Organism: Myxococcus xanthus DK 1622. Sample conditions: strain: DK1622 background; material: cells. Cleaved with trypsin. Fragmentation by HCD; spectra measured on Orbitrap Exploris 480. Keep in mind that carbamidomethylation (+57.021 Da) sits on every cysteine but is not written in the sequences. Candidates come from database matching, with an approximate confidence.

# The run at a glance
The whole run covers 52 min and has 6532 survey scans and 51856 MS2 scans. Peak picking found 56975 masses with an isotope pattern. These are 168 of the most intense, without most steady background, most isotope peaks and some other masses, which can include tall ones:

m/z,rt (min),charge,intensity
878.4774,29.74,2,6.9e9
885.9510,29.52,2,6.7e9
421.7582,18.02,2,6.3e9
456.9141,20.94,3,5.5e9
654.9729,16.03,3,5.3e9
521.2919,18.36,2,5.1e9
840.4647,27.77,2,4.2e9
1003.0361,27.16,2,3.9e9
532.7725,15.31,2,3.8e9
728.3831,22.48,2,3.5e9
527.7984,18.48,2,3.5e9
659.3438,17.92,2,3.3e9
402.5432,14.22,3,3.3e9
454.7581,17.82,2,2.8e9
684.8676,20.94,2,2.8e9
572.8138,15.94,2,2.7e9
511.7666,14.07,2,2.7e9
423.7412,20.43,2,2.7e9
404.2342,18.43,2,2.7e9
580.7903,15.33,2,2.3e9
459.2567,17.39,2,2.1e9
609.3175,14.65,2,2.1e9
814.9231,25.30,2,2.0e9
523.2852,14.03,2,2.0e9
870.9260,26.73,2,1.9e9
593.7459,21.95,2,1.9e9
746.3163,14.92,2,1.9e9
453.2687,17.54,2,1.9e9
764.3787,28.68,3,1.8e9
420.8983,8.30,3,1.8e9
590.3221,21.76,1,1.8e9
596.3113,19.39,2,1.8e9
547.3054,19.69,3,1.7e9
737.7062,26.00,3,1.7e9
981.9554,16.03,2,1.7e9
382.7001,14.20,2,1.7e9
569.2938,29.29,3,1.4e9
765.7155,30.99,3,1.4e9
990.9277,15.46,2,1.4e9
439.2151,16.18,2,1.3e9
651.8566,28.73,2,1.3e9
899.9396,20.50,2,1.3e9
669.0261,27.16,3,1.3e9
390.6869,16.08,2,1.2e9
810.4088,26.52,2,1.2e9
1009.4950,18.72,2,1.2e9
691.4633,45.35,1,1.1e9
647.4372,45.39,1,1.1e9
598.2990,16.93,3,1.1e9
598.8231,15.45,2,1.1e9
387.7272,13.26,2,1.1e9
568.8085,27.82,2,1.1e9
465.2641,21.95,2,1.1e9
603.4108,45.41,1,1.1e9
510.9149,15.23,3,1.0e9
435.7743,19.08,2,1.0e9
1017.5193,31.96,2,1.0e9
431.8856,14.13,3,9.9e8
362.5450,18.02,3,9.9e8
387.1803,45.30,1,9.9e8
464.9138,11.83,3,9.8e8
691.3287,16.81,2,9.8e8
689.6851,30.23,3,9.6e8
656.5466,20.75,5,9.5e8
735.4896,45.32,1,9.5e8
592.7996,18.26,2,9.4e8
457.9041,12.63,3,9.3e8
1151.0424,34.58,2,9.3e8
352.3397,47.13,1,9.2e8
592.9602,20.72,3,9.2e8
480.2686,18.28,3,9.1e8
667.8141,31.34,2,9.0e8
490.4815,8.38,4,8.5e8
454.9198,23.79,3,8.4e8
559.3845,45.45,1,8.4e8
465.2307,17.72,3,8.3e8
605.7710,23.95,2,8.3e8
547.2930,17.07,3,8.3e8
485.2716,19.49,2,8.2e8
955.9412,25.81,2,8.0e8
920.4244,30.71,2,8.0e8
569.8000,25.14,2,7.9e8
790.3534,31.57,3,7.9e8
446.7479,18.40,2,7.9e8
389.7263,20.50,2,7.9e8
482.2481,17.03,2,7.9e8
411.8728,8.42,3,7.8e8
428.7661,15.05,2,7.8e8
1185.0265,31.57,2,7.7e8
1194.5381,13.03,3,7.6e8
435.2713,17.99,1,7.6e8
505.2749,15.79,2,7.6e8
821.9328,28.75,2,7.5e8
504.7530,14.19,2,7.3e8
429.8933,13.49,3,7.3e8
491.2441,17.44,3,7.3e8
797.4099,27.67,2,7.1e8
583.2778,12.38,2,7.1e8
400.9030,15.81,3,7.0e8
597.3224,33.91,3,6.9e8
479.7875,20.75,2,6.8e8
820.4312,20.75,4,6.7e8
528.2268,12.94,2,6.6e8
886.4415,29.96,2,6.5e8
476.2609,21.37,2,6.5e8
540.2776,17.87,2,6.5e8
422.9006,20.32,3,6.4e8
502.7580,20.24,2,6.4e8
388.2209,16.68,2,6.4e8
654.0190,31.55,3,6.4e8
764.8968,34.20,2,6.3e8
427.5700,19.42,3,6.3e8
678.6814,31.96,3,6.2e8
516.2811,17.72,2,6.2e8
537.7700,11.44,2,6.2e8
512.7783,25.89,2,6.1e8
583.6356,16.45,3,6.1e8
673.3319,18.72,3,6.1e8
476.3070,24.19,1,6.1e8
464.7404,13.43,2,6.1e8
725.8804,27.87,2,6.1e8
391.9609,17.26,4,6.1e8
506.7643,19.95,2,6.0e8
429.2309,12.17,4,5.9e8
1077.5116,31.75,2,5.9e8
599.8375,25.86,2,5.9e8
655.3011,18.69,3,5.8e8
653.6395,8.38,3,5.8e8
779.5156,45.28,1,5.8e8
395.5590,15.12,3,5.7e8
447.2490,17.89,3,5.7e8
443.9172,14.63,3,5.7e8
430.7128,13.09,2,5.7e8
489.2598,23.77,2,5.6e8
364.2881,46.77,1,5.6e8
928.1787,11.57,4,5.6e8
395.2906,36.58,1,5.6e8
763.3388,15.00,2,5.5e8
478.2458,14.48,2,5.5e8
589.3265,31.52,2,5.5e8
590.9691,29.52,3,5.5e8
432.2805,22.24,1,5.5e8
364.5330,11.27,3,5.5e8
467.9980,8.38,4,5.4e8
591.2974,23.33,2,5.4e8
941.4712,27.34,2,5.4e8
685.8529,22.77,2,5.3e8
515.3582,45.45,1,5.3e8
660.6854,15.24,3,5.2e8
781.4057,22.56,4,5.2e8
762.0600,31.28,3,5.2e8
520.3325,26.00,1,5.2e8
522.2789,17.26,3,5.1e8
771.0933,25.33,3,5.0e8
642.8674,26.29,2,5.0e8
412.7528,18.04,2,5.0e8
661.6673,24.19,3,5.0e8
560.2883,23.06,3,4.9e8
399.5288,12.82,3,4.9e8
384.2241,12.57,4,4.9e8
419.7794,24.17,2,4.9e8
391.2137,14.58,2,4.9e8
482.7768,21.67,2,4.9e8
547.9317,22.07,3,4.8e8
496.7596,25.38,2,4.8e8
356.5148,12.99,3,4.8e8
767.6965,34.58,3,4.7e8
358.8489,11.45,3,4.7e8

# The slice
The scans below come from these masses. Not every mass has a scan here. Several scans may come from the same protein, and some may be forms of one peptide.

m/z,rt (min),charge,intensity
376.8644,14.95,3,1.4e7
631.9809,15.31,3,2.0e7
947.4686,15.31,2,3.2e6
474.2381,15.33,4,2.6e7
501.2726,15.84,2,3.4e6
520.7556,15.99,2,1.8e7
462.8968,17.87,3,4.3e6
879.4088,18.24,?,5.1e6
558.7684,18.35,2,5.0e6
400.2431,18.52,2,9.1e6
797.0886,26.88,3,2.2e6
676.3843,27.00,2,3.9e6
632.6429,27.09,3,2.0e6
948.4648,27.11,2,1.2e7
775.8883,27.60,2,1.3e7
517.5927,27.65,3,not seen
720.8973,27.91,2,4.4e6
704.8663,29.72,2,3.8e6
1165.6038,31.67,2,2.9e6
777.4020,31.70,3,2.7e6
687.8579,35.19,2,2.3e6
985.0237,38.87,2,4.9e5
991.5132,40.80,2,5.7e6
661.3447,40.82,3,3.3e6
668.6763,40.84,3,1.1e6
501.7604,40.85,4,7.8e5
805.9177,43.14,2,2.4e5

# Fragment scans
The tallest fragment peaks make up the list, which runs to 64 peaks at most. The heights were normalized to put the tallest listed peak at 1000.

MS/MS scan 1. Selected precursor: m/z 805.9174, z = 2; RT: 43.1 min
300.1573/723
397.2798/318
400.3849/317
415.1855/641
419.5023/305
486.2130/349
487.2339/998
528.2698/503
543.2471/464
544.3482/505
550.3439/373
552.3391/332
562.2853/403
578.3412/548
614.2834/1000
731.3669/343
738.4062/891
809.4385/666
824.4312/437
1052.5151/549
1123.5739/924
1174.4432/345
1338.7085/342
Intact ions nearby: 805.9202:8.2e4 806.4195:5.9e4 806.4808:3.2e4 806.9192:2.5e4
Annotated peaks: 300.1573 (b3 +LDA), 543.2471 (b5 +QD), 614.2834 (b6 +A), 824.4312 (b8 +PL), 1123.5739 (b11 +LDA), 415.1855 (int. DALD)
Possible identities: {"LDAQDAPLLDALDAVA": 0.90}

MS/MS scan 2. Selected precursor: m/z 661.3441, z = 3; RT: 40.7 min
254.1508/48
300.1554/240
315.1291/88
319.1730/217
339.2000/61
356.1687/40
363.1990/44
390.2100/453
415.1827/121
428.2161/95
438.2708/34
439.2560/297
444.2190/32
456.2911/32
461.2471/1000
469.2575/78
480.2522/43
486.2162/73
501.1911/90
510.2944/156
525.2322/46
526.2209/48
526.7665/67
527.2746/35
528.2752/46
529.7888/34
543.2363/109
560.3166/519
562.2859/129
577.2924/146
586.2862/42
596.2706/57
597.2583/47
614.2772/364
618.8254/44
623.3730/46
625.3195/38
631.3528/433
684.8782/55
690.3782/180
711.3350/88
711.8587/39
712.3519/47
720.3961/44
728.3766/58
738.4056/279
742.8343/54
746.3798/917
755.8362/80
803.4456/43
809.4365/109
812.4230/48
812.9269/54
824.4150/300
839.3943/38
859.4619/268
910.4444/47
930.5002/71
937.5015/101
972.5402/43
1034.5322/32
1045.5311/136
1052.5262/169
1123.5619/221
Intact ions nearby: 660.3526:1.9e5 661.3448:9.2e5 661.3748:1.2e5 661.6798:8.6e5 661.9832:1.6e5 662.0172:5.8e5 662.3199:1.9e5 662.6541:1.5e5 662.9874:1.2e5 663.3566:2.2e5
Compared with scan 1, this peptide measures about 371.19 Da heavier. Shared peaks include scan 1's b3, b5, b6, b8 and b11.
Annotated peaks: 319.1730 (y3 +SGR), 390.2100 (y4 +A), 461.2471 (y5 +A), 560.3166 (y6 +V), 631.3528 (y7 +A), 746.3798 (y8 +D), 859.4619 (y9 +L), 930.5002 (y10 +A), 1045.5311 (y11 +D), 684.8782 (y14(2+) +PLL), 720.3961 (y15(2+) +A), 300.1554 (b3 +LDA), 428.2161 (b4 +Q), 543.2363 (b5 +D), 614.2772 (b6 +A), 711.3350 (b7 +P), 824.4150 (b8 +L), 937.5015 (b9 +L), 1052.5262 (b10 +D), 1123.5619 (b11 +A), 444.2190 (y5-NH3), 525.2322 (b5-H2O), 596.2706 (b6-H2O), 586.2862 (a6), 315.1291 (int. DAQ), 415.1827 (int. DALD), 439.2560 (int. PLLD), 510.2944 (int. PLLDA), 623.3730 (int. PLLDAL)
Possible identities: {"LDAQDAPLLDALDAVAASGR": 0.99}

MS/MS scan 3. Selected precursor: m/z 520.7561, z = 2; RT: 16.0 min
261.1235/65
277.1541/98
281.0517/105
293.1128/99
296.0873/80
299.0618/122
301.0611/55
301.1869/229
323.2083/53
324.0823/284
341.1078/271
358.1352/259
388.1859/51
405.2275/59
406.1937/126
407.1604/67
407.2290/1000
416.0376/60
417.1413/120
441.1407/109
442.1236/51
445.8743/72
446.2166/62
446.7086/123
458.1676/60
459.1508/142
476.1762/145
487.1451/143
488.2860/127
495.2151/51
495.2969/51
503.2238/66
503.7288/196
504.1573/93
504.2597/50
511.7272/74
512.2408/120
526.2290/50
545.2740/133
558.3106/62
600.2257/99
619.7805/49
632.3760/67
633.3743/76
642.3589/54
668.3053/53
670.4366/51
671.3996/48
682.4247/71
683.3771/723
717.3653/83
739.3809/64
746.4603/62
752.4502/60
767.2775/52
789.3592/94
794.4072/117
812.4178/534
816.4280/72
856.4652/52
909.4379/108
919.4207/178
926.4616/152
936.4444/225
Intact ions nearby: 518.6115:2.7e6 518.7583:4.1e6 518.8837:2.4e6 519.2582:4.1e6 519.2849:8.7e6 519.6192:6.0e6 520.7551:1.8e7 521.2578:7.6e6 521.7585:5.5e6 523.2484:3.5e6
Annotated peaks: 407.2290 (y3 +YPK), 683.3771 (y5 +YL), 812.4178 (y6 +E), 926.4616 (y7 +N), 358.1352 (b3 +NNE), 794.4072 (y6-H2O), 909.4379 (y7-NH3), 341.1078 (b3-NH3), 512.2408 (p-NH3(2+))
Possible identities: {"NNEYLYPK": 0.95}

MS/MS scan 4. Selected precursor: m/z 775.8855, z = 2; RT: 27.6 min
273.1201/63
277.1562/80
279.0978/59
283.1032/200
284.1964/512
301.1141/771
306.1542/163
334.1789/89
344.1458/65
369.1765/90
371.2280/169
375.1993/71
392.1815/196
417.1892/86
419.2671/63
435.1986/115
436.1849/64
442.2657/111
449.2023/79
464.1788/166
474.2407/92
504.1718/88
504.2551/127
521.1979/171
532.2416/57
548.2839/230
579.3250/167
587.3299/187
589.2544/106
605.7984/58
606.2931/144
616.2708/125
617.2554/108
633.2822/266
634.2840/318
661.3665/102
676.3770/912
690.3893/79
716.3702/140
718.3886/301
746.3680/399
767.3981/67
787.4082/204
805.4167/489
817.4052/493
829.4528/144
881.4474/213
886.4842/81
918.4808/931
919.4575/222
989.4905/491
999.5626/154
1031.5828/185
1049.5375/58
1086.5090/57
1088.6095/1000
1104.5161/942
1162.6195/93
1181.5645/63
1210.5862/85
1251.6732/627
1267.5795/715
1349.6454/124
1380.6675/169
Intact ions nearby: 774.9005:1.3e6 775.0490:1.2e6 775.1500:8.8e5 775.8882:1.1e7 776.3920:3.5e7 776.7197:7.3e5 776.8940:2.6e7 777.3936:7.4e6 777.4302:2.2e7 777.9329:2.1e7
Annotated peaks: 375.1993 (y3 +AER), 633.2822 (y5 +EE), 746.3680 (y6 +L), 817.4052 (y7 +A), 989.4905 (y9 +AT), 1104.5161 (y10 +D), 1267.5795 (y11 +Y), 1380.6675 (y12 +L), 284.1964 (b3 +GIL), 805.4167 (b8), 1086.5090 (y10-H2O), 277.1562 (int. LY), 279.0978 (int. YD), 392.1815 (int. LYD)
Possible identities: {"GILYDATALEEAER": 0.99}

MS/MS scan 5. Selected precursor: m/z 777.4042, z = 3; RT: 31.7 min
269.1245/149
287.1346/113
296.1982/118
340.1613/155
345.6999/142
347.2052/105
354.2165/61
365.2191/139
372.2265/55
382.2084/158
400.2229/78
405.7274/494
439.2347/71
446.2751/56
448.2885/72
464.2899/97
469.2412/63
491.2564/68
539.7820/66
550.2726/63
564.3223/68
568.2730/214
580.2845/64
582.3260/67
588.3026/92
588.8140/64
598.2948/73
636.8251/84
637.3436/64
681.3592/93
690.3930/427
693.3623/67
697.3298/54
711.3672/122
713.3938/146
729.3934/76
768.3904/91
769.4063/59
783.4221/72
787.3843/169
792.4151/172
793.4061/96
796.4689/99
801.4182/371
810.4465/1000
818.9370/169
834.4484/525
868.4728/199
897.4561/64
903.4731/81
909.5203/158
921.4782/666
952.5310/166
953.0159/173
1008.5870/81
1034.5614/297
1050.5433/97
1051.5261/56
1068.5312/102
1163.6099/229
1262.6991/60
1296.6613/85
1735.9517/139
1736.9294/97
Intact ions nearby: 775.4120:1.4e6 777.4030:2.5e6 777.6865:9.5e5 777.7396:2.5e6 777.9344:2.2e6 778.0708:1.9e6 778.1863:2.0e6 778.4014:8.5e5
Annotated peaks: 347.2052 (y3 +TAR), 446.2751 (y4 +V), 690.3930 (y6 +PF), 345.6999 (y6(2+)), 834.4484 (y8 +GS), 921.4782 (y9 +S), 1034.5614 (y10 +L), 1163.6099 (y11 +E), 801.4182 (y16(2+)), 287.1346 (b4), 400.2229 (b5 +I), 1068.5312 (b12), 1296.6613 (b14 +VE), 903.4731 (y9-H2O), 792.4151 (y16-H2O(2+)), 269.1245 (b4-H2O), 382.2084 (b5-H2O), 469.2412 (b6-H2O), 582.3260 (b7-H2O), 711.3672 (b8-H2O), 372.2265 (a5), 340.1613 (int. PGGQ), 568.2730 (int. PGGQVE)
Possible identities: {"GGATISLEPGGQVELSGSPFVTAR": 0.90}

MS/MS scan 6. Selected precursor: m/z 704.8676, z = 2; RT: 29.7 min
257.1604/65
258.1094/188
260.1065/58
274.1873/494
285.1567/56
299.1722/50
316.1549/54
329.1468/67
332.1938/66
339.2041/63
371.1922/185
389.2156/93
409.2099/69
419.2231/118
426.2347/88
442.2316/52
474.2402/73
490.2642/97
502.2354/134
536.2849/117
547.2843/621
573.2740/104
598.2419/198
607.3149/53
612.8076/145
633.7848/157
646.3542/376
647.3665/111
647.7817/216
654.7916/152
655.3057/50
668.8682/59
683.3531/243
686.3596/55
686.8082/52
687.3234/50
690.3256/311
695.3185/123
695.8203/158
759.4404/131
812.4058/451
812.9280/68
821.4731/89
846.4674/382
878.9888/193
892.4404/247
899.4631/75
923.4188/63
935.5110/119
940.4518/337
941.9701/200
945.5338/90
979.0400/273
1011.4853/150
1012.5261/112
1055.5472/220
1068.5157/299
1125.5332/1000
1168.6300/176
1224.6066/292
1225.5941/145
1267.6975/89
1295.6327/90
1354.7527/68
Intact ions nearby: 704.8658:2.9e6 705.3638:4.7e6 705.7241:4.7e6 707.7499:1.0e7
Annotated peaks: 274.1873 (y2 +VR), 389.2156 (y3 +D), 536.2849 (y4 +F), 683.3531 (y5 +F), 812.4058 (y6 +E), 940.4518 (y7 +Q), 1011.4853 (y8 +A), 1068.5157 (y9 +G), 1125.5332 (y10 +G), 1224.6066 (y11 +V), 612.8076 (y11(2+)), 1295.6327 (y12 +A), 257.1604 (y2-NH3), 923.4188 (y7-NH3), 285.1567 (int. AVGG), 329.1468 (int. AQE)
Possible identities: {"LAVGGAQEFFDVR": 0.99}

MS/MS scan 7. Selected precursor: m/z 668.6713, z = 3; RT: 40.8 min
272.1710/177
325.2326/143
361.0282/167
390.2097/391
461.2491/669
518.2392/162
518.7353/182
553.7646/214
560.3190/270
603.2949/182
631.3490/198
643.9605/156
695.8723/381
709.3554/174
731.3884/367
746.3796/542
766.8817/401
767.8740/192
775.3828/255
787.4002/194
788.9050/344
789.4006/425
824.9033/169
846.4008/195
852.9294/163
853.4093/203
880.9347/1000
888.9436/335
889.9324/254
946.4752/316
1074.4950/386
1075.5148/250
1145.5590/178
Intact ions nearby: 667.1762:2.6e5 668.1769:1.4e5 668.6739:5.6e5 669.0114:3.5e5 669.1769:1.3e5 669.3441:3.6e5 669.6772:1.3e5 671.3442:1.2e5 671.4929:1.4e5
Against scan 2, the neutral mass is about 21.98 Da heavier. The peaks in common include that scan's y4, y5, y6, y7 and y8. Shifted by that mass, divided by the ion's charge: that scan's b10 to 1074.4950, b11 to 1145.5590, y14(2+) to 695.8723, y15(2+) to 731.3884.
Annotated peaks: 390.2097 (y4), 461.2491 (y5 +A), 560.3190 (y6 +V), 631.3490 (y7 +A), 746.3796 (y8 +D), 695.8723 (y14(2+)), 731.3884 (y15(2+) +A), 788.9050 (y16(2+) +D), 852.9294 (y17(2+) +Q), 1074.4950 (b10), 1145.5590 (b11 +A), 789.4006 (y16(2+) iso1)
Possible identities: {"LDAQDAPLLDALDAVAASGR, carrying a sodium ion in place of a proton (+21.982 Da) at an undetermined site": 0.90}

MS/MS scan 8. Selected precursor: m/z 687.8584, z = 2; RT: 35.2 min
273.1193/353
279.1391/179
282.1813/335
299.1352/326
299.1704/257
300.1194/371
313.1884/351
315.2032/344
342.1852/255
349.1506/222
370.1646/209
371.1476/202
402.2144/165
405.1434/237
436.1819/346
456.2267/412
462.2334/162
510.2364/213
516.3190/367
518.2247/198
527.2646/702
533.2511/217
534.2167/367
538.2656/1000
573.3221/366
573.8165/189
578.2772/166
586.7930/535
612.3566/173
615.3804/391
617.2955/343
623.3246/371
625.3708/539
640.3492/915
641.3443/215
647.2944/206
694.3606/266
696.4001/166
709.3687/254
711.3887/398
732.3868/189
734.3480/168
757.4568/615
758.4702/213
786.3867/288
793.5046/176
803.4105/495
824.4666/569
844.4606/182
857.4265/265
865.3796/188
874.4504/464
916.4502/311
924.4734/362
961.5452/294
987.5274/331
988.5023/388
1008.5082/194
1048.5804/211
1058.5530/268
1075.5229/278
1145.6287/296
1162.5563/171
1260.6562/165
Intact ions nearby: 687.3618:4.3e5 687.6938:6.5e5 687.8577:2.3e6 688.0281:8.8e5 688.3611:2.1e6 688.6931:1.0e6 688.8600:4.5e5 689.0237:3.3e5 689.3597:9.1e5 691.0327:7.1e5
Annotated peaks: 282.1813 (b3 +LAP), 640.3492 (b6 +LMN), 711.3887 (b7 +A), 824.4666 (b8 +L), 987.5274 (b9 +Y), 1058.5530 (b10 +A), 299.1352 (y3-H2O), 300.1194 (y3-NH3), 534.2167 (y5-NH3), 647.2944 (y6-NH3), 1075.5229 (y10-H2O), 623.3246 (b6-NH3), 694.3606 (b7-NH3), 612.3566 (a6), 273.1193 (int. ANS), 299.1704 (int. NAL), 342.1852 (int. PLM), 349.1506 (int. YAN), 436.1819 (int. YANS), 456.2267 (int. PLMN), 462.2334 (int. NALY), 527.2646 (int. PLMNA)
Possible identities: {"LAPLMNALYANSP": 0.99}

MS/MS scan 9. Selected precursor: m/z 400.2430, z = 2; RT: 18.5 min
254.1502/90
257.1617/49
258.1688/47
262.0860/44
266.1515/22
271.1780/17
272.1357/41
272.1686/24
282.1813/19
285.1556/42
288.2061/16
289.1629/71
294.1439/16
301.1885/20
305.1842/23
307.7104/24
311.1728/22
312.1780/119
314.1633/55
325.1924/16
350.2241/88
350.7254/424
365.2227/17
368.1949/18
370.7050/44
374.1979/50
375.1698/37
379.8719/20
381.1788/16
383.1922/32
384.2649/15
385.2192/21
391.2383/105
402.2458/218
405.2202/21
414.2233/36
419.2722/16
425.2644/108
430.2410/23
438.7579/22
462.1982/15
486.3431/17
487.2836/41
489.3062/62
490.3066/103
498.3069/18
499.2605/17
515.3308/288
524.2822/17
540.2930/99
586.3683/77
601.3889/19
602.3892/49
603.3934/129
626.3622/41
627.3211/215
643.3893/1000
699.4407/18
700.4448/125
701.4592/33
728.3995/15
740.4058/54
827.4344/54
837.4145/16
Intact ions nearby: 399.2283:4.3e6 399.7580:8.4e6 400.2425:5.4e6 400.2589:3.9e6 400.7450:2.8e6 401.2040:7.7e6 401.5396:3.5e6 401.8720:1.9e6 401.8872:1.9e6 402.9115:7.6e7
Annotated peaks: 289.1629 (y2 +NR), 402.2458 (y3 +L), 515.3308 (y4 +L), 258.1688 (y4(2+)), 586.3683 (y5 +A), 643.3893 (y6 +G), 285.1556 (b4), 272.1357 (y2-NH3), 385.2192 (y3-NH3), 498.3069 (y4-NH3), 626.3622 (y6-NH3), 257.1617 (a4), 391.2383 (p-H2O(2+))
Possible identities: {"GVGALLNR": 0.98}
Looks chimeric with: M(ox)NLSLSDLHR, charge 3, m/z 401.20; its peaks: 262.0860 (b2), 312.1780 (y2), 375.1698 (b3), 425.2644 (y3), 540.2930 (y4), 627.3211 (y5), 740.4058 (y6), 827.4344 (y7)

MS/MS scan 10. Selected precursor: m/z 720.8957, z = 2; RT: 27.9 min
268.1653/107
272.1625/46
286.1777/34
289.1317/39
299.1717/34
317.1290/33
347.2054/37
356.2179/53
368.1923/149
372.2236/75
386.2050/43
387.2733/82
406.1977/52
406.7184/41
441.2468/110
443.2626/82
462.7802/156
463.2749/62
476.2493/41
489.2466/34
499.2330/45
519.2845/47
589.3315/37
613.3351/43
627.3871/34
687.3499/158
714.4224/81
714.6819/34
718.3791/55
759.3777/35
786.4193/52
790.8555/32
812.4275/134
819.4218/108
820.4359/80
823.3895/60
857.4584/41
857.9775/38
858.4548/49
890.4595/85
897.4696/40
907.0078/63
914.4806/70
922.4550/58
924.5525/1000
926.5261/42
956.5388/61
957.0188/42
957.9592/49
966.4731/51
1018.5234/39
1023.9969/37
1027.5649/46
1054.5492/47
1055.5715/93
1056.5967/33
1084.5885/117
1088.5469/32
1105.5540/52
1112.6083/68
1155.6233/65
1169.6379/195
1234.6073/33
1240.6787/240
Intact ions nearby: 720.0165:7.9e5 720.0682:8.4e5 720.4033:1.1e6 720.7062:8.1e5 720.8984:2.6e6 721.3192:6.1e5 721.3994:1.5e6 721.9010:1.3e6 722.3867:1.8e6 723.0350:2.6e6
Annotated peaks: 372.2236 (y4), 443.2626 (y5 +A), 627.3871 (y7 +AI), 714.4224 (y8 +S), 924.5525 (y10 +PL), 462.7802 (y10(2+)), 1055.5715 (y11 +M), 1112.6083 (y12 +G), 1169.6379 (y13 +G), 1240.6787 (y14 +A), 272.1625 (b3 +SIA), 386.2050 (b5 +GG), 519.2845 (y11-H2O(2+)), 368.1923 (b5-H2O), 499.2330 (b6-H2O), 299.1717 (int. IAGG), 317.1290 (int. AGGM)
Possible identities: {"SIAGGMPLSAIAGPAK": 0.99}
Looks chimeric with: VRDLEAQLESQATELETAR, charge 3, m/z 720.37; its peaks: 347.2054 (y3), 476.2493 (y4), 589.3315 (y5), 613.3351 (b5), 718.3791 (y6), 812.4275 (b7), 819.4218 (y7), 890.4595 (y8), 1018.5234 (y9), 1054.5492 (b9), 1105.5540 (y10)

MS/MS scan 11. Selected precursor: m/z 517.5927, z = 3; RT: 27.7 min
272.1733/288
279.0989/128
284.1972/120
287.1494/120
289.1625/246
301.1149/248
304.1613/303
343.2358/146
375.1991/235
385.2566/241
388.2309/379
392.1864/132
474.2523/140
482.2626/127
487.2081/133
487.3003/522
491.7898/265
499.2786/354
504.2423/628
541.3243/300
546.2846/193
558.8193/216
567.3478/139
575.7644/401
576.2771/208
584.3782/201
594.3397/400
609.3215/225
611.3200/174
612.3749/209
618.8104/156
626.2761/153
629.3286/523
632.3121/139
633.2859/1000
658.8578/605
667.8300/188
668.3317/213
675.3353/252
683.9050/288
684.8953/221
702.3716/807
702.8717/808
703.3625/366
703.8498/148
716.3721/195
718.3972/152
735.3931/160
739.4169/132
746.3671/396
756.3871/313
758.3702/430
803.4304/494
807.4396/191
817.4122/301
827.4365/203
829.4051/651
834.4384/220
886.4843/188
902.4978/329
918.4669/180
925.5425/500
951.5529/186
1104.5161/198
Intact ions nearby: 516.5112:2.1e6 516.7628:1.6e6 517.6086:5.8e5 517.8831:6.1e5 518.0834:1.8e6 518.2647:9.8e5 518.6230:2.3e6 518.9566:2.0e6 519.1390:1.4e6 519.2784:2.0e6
The same neutral mass as scan 4, in a different charge state and at about the same time. Recurring here: that scan's b3, y3, y5, y6, y7 and y10.
Annotated peaks: 304.1613 (y2 +ER), 375.1991 (y3 +A), 504.2423 (y4 +E), 633.2859 (y5 +E), 746.3671 (y6 +L), 817.4122 (y7 +A), 1104.5161 (y10 +DAT), 284.1972 (b3 +GIL), 487.2081 (y4-NH3), 716.3721 (b7-H2O)
Possible identities: {"GILYDATALEEAER": 0.99}
Looks chimeric with: ALAELKPDLIVVGGR, charge 3, m/z 517.65; its peaks: 289.1625 (y3), 388.2309 (y4), 487.3003 (y5), 925.5425 (y9), 951.5529 (b9)

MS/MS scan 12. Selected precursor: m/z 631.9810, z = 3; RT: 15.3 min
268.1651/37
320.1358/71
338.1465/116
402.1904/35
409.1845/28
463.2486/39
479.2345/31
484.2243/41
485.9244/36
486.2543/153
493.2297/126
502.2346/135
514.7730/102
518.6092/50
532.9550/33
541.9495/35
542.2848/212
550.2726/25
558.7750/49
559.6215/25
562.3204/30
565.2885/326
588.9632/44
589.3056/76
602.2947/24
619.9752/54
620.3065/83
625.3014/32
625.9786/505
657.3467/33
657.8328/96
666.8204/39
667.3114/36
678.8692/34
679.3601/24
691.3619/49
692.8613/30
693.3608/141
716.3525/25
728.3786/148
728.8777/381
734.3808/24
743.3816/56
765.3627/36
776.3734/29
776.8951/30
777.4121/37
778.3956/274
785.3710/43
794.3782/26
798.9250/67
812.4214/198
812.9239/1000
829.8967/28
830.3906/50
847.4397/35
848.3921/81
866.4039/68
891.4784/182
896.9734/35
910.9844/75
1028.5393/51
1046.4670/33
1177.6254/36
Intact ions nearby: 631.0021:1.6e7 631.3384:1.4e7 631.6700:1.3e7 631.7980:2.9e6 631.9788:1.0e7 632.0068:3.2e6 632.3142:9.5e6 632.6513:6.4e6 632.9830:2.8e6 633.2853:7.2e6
Annotated peaks: 463.2486 (y5), 562.3204 (y6 +V), 691.3619 (y7 +E), 778.3956 (y8 +S), 891.4784 (y9 +L), 1028.5393 (y10 +H), 514.7730 (y10(2+)), 565.2885 (y11(2+) +T), 678.8692 (y13(2+) +NL), 743.3816 (y14(2+) +E), 847.4397 (y16(2+) +HA), 338.1465 (b3 +EAH), 409.1845 (b4 +A), 765.3627 (b7 +ENL), 866.4039 (b8 +T), 502.2346 (b9(2+) +H), 558.7750 (b10(2+) +L), 602.2947 (b11(2+) +S), 666.8204 (b12(2+) +E), 716.3525 (b13(2+) +V), 734.3808 (y14-H2O(2+)), 320.1358 (b3-H2O), 848.3921 (b8-H2O), 493.2297 (b9-H2O(2+)), 794.3782 (b15-H2O(2+)), 829.8967 (b16-H2O(2+)), 830.3906 (b16-NH3(2+)), 625.9786 (p-H2O(3+))
Possible identities: {"EAHAENLTHLSEVSSAAK": 0.99}

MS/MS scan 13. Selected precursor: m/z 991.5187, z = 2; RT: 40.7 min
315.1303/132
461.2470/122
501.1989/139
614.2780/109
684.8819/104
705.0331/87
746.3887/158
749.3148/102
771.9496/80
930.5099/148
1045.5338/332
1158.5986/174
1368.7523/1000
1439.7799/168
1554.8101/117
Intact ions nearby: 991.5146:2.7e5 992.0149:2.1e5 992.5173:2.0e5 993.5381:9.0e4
The same neutral mass as scan 2, at another charge and at about the same time. The peaks in common include scan 2's b6, y5, y8, y10, y11 and y14(2+).
Annotated peaks: 461.2470 (y5), 746.3887 (y8 +DAV), 930.5099 (y10 +AL), 1045.5338 (y11 +D), 1158.5986 (y12 +L), 1368.7523 (y14 +PL), 684.8819 (y14(2+)), 1439.7799 (y15 +A), 1554.8101 (y16 +D), 614.2780 (b6), 315.1303 (int. DAQ)
Possible identities: {"LDAQDAPLLDALDAVAASGR": 0.90}

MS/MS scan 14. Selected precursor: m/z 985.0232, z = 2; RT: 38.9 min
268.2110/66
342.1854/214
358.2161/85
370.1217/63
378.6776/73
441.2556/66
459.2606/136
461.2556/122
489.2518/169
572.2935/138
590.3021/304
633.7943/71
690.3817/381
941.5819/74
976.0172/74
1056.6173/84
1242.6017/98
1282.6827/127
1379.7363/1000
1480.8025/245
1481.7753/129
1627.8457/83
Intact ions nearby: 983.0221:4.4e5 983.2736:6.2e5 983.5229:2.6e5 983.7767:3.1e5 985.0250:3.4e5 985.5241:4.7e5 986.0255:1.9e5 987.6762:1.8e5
Annotated peaks: 941.5819 (y9), 1282.6827 (y12 +PDE), 1379.7363 (y13 +P), 690.3817 (y13(2+)), 1480.8025 (y14 +T), 1627.8457 (y15 +F), 342.1854 (b3 +MPL), 489.2518 (b4 +F), 590.3021 (b5 +T), 572.2935 (b5-H2O), 461.2556 (a4), 976.0172 (p-H2O(2+)), 358.2161 (int. PLF), 459.2606 (int. PLFT)
Possible identities: {"MPLFTPPDEPALLASIEK": 0.90}

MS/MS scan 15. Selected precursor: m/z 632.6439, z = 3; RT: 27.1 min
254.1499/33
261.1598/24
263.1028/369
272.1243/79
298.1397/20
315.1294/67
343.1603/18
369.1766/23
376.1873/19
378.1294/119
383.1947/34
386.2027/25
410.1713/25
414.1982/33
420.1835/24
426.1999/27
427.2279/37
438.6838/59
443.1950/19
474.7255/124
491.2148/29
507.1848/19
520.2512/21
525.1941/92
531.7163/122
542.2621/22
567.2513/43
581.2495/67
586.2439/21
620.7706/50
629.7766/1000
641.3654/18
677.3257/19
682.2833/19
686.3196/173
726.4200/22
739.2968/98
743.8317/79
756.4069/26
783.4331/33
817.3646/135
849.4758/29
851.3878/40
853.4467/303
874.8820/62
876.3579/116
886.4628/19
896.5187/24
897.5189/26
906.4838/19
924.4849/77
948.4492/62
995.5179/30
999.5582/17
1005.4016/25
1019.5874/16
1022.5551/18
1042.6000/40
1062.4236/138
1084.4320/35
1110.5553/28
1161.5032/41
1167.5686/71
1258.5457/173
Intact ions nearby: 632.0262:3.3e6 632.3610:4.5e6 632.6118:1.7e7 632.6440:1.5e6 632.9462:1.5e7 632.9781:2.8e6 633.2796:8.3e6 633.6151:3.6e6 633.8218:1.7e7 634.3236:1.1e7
Annotated peaks: 851.3878 (y7), 426.1999 (y7(2+)), 948.4492 (y8 +P), 474.7255 (y8(2+)), 261.1598 (b2 +FL), 254.1499 (int. PVG), 272.1243 (int. AAE), 298.1397 (int. AEP), 369.1766 (int. AAEP), 491.2148 (int. PTYE)
Possible identities: {"FLYPVGAAEPPTYEGER": 0.60}
Looks chimeric with: FDFDIPVGEHGDNYDR, charge 3, m/z 632.61; its peaks: 263.1028 (b2), 410.1713 (b3), 567.2513 (y4), 682.2833 (y5), 739.2968 (y6), 876.3579 (y7), 1005.4016 (y8), 1062.4236 (y9), 1258.5457 (y11)

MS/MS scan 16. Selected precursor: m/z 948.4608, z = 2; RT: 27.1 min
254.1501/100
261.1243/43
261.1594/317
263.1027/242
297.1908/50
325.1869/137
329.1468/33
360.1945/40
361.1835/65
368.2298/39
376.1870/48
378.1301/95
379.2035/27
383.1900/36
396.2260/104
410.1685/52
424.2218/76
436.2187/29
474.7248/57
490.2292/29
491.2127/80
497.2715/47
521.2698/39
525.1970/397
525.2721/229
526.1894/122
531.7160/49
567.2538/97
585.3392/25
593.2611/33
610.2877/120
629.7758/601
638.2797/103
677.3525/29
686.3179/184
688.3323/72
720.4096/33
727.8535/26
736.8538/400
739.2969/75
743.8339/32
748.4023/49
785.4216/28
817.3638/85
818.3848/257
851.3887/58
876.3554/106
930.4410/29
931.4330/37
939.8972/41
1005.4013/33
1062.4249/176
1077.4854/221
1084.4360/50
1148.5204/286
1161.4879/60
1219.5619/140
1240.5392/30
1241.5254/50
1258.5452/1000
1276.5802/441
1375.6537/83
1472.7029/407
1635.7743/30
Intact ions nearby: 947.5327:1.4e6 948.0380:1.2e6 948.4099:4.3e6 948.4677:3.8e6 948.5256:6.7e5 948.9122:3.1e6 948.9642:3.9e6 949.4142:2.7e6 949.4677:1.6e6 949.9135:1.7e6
Annotated peaks: 361.1835 (y3 +GER), 490.2292 (y4 +E), 851.3887 (y7 +PTY), 474.7248 (y8(2+) +P), 1077.4854 (y9 +E), 1148.5204 (y10 +A), 1219.5619 (y11 +A), 610.2877 (y11(2+)), 1276.5802 (y12 +G), 1375.6537 (y13 +V), 688.3323 (y13(2+)), 1472.7029 (y14 +P), 736.8538 (y14(2+)), 1635.7743 (y15 +Y), 818.3848 (y15(2+)), 261.1594 (b2 +FL), 424.2218 (b3 +Y), 521.2698 (b4 +P), 748.4023 (b7 +VGA), 930.4410 (y8-H2O), 727.8535 (y14-H2O(2+)), 396.2260 (a3), 720.4096 (a7), 254.1501 (int. PVG), 261.1243 (int. YP), 325.1869 (int. PVGA), 329.1468 (int. GAAE), 360.1945 (int. YPV), 491.2127 (int. PTYE)
Possible identities: {"FLYPVGAAEPPTYEGER": 0.99}
Looks chimeric with: FDFDIPVGEHGDNYDR, charge 2, m/z 948.41; its peaks: 263.1027 (b2), 410.1685 (b3), 525.1970 (b4), 567.2538 (y4), 638.2797 (b5), 739.2969 (y6), 876.3554 (y7), 1005.4013 (y8), 1062.4249 (y9), 1161.4879 (y10), 1258.5452 (y11)

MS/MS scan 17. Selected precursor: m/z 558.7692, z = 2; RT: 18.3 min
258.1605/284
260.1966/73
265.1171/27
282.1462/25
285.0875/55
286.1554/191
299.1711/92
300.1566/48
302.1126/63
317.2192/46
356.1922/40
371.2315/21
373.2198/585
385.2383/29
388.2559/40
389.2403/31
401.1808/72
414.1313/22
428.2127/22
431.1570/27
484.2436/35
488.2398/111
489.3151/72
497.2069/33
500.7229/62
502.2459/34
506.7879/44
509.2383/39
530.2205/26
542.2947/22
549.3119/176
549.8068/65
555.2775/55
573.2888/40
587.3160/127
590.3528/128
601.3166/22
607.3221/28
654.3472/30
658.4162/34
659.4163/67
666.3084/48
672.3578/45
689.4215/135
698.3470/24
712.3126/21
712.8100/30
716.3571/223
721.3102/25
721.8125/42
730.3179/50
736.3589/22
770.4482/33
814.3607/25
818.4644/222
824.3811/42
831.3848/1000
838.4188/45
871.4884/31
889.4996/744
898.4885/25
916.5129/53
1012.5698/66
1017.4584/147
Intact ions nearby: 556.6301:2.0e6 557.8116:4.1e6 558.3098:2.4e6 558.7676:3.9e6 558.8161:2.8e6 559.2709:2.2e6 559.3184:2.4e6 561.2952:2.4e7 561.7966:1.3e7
Annotated peaks: 373.2198 (y3 +PTR), 488.2398 (y4 +D), 587.3160 (y5 +V), 716.3571 (y6 +E), 831.3848 (y7 +D), 1017.4584 (y8 +W), 509.2383 (y8(2+)), 286.1554 (b2 +VW), 401.1808 (b3 +D), 530.2205 (b4 +E), 356.1922 (y3-NH3), 698.3470 (y6-H2O), 814.3607 (y7-NH3), 500.7229 (y8-NH3(2+)), 258.1605 (a2), 302.1126 (int. WD), 431.1570 (int. WDE)
Possible identities: {"VWDEVDPTR": 0.99}

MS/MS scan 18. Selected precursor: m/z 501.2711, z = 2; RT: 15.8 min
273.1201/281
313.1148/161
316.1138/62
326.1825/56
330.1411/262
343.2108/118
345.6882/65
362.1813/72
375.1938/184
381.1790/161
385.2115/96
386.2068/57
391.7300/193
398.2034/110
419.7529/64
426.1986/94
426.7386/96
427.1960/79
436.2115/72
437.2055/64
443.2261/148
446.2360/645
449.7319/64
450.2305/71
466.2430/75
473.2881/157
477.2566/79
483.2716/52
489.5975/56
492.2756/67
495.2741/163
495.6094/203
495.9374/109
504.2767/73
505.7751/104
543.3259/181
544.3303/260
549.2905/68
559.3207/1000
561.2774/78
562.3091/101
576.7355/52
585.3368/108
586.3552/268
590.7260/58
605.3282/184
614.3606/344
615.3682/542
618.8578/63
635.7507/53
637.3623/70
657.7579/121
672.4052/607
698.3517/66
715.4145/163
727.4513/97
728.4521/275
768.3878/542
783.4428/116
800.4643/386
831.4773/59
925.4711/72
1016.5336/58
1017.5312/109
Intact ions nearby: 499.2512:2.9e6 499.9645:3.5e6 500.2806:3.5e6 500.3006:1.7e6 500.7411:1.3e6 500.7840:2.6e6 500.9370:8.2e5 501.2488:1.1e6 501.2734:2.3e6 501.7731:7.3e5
Annotated peaks: 446.2360 (y4), 559.3207 (y5 +L), 672.4052 (y6 +L), 800.4643 (y7 +Q), 330.1411 (b3 +SNQ), 443.2261 (b4 +L), 783.4428 (y7-NH3), 391.7300 (y7-H2O(2+)), 313.1148 (b3-NH3), 426.1986 (b4-NH3), 385.2115 (int. LAEA)
Possible identities: {"SNQLLAEAR": 0.99}

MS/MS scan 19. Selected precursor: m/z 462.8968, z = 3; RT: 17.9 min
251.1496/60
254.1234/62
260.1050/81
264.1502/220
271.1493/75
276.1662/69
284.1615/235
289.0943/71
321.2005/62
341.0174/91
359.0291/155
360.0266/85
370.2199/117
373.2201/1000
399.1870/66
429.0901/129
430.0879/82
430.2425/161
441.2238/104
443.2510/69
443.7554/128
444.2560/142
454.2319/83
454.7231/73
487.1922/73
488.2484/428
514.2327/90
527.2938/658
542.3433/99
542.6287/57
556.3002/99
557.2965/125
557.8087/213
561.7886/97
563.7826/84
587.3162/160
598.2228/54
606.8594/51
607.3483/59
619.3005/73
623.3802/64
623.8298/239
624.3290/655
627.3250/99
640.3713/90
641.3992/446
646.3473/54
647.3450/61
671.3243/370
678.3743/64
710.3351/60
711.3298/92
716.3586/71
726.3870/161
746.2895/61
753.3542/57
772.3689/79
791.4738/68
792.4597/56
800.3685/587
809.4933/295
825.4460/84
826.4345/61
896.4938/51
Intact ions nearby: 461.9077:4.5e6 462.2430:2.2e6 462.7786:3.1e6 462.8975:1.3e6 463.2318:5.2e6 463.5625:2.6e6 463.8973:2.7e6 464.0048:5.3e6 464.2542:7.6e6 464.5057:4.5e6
Compared with scan 17, the neutral mass is about 270.14 Da heavier. Shared peaks include scan 17's y3, y4, y5 and y6. Moved by the same mass: that scan's b2 to 556.3002 (b4 here), b3 to 671.3243 (b5 here), b4 to 800.3685 (b6 here).
Annotated peaks: 276.1662 (y2 +TR), 373.2201 (y3 +P), 488.2484 (y4 +D), 587.3162 (y5 +V), 716.3586 (y6 +E), 271.1493 (b2 +NR), 370.2199 (b3 +V), 556.3002 (b4 +W), 671.3243 (b5 +D), 800.3685 (b6 +E), 254.1234 (b2-NH3), 772.3689 (a6)
Possible identities: {"NRVWDEVDPTR": 0.99}

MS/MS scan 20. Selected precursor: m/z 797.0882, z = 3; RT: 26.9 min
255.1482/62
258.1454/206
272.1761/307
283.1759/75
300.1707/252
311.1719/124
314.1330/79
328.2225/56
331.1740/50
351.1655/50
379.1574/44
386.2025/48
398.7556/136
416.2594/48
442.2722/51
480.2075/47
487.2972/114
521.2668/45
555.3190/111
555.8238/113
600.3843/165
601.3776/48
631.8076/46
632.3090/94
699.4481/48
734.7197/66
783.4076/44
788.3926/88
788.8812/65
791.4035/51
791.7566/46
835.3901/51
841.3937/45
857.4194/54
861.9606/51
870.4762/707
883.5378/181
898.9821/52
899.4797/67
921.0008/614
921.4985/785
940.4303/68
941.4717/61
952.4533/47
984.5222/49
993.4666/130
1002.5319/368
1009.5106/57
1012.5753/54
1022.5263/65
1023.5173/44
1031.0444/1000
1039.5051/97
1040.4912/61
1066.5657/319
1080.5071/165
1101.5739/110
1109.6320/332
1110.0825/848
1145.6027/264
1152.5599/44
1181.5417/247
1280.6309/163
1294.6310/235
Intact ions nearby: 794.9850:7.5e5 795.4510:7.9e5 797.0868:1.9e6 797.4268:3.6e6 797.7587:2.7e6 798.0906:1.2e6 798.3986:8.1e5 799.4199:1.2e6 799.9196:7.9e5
Annotated peaks: 416.2594 (y3 +LQR), 487.2972 (y4 +A), 600.3843 (y5 +I), 699.4481 (y6 +V), 398.7556 (y7(2+) +P), 883.5378 (y8 +S), 442.2722 (y8(2+)), 1012.5753 (y9 +E), 1109.6320 (y10 +P), 555.3190 (y10(2+)), 870.4762 (y15(2+)), 921.0008 (y16(2+) +T), 1002.5319 (y17(2+) +Y), 1031.0444 (y18(2+) +G), 1066.5657 (y19(2+) +A), 1110.0825 (y20(2+) +S), 1145.6027 (y21(2+) +A), 258.1454 (b3 +VAS), 386.2025 (b5 +AG), 1280.6309 (b12), 861.9606 (y15-NH3(2+)), 1022.5263 (y18-NH3(2+)), 1101.5739 (y20-NH3(2+)), 311.1719 (b4-H2O), 632.3090 (b7-H2O), 631.8076 (b12-H2O(2+)), 314.1330 (int. PES), 555.8238 (y10(2+) iso1), 921.4985 (y16(2+) iso1)
Possible identities: {"VASAGYTPFRETPESPVIALQR": 0.99}

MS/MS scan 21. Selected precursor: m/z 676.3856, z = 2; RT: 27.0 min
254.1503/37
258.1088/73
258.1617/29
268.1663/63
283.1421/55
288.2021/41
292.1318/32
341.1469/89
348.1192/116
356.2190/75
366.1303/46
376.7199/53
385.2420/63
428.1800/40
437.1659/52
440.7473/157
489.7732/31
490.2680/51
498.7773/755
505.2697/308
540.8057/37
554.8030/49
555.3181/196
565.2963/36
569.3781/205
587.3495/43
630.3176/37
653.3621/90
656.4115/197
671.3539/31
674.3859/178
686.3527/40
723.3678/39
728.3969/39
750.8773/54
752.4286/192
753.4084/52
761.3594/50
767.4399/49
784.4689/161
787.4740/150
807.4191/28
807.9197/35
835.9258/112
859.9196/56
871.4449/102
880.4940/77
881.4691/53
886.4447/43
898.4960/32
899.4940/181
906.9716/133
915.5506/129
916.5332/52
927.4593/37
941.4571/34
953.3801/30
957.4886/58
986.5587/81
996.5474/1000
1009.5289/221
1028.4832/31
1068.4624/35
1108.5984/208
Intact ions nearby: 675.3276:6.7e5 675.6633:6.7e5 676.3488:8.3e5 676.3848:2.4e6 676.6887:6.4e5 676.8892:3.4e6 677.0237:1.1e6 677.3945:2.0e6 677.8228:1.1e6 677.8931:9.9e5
Annotated peaks: 288.2021 (y2 +LR), 569.3781 (y5 +PAL), 656.4115 (y6 +S), 784.4689 (y7 +Q), 899.4940 (y8 +D), 996.5474 (y9 +P), 498.7773 (y9(2+)), 555.3181 (y10(2+) +L), 356.2190 (b3 +ELL), 767.4399 (y7-NH3), 489.7732 (y9-H2O(2+)), 490.2680 (y9-NH3(2+)), 341.1469 (int. PDQ), 428.1800 (int. PDQS)
Possible identities: {"ELLPDQSPALLR": 0.95}

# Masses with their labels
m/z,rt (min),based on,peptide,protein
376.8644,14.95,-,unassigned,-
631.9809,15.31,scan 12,EAHAENLTHLSEVSSAAK,Glutamate--cysteine ligase (Q1D080)
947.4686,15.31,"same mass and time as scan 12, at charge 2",EAHAENLTHLSEVSSAAK,Glutamate--cysteine ligase (Q1D080)
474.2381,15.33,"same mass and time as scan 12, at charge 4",EAHAENLTHLSEVSSAAK,Glutamate--cysteine ligase (Q1D080)
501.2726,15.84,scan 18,SNQLLAEAR,Siderophore biosynthesis aminotransferase (Q1D696)
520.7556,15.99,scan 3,NNEYLYPK,Glutamate--cysteine ligase (Q1D080)
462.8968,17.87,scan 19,NRVWDEVDPTR,Glutamate--cysteine ligase (Q1D080)
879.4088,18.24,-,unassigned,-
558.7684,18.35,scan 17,VWDEVDPTR,Glutamate--cysteine ligase (Q1D080)
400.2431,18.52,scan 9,GVGALLNR,Glutamate--cysteine ligase (Q1D080)
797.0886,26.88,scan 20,VASAGYTPFRETPESPVIALQR,Glutamate--cysteine ligase (Q1D080)
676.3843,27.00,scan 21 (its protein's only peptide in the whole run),ELLPDQSPALLR,SAM-dependent methyltransferase (A0AAE6G5C3) (rests on one peptide)
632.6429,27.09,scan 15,FLYPVGAAEPPTYEGER (uncertain),"Glutamate--cysteine ligase (Q1D080), if the peptide is right"
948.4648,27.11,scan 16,FLYPVGAAEPPTYEGER,Glutamate--cysteine ligase (Q1D080)
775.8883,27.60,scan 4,GILYDATALEEAER,Glutamate--cysteine ligase (Q1D080)
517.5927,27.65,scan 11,GILYDATALEEAER,Glutamate--cysteine ligase (Q1D080)
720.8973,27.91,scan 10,SIAGGMPLSAIAGPAK,Siderophore biosynthesis aminotransferase (Q1D696)
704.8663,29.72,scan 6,LAVGGAQEFFDVR,Siderophore biosynthesis aminotransferase (Q1D696)
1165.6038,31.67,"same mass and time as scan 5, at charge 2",GGATISLEPGGQVELSGSPFVTAR,Glutamate--cysteine ligase (Q1D080)
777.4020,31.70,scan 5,GGATISLEPGGQVELSGSPFVTAR,Glutamate--cysteine ligase (Q1D080)
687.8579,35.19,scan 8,LAPLMNALYANSP,Glutamate--cysteine ligase (Q1D080)
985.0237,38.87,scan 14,MPLFTPPDEPALLASIEK,Siderophore biosynthesis aminotransferase (Q1D696)
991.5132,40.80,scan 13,LDAQDAPLLDALDAVAASGR,Glutamate--cysteine ligase (Q1D080)
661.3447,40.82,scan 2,LDAQDAPLLDALDAVAASGR,Glutamate--cysteine ligase (Q1D080)
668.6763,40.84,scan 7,"LDAQDAPLLDALDAVAASGR, carrying a sodium ion in place of a proton (+21.982 Da) at an undetermined site",Glutamate--cysteine ligase (Q1D080)
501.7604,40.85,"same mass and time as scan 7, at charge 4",LDAQDAPLLDALDAVAASGR + a sodium ion in place of a proton (+21.982 Da) (site open),Glutamate--cysteine ligase (Q1D080)
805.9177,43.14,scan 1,LDAQDAPLLDALDAVA,Glutamate--cysteine ligase (Q1D080)

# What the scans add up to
- Scans 1, 2, 3, 4, 5, 7, 8, 9, 11, 12, 13, 16, 17, 19 and 20: 12 peptides of Glutamate--cysteine ligase (MXAN_5806, Q1D080). These scans cover residues 42-130, 204-216, 230-240, 272-279, 339-352 and 401-420 of its 445 residues. Scan 15 may belong here too.
- Scans 6, 10, 14 and 18: 4 peptides of Siderophore biosynthesis aminotransferase (MXAN_3640, Q1D696). These scans cover residues 24-32, 187-204, 252-264 and 273-288 of its 424 residues.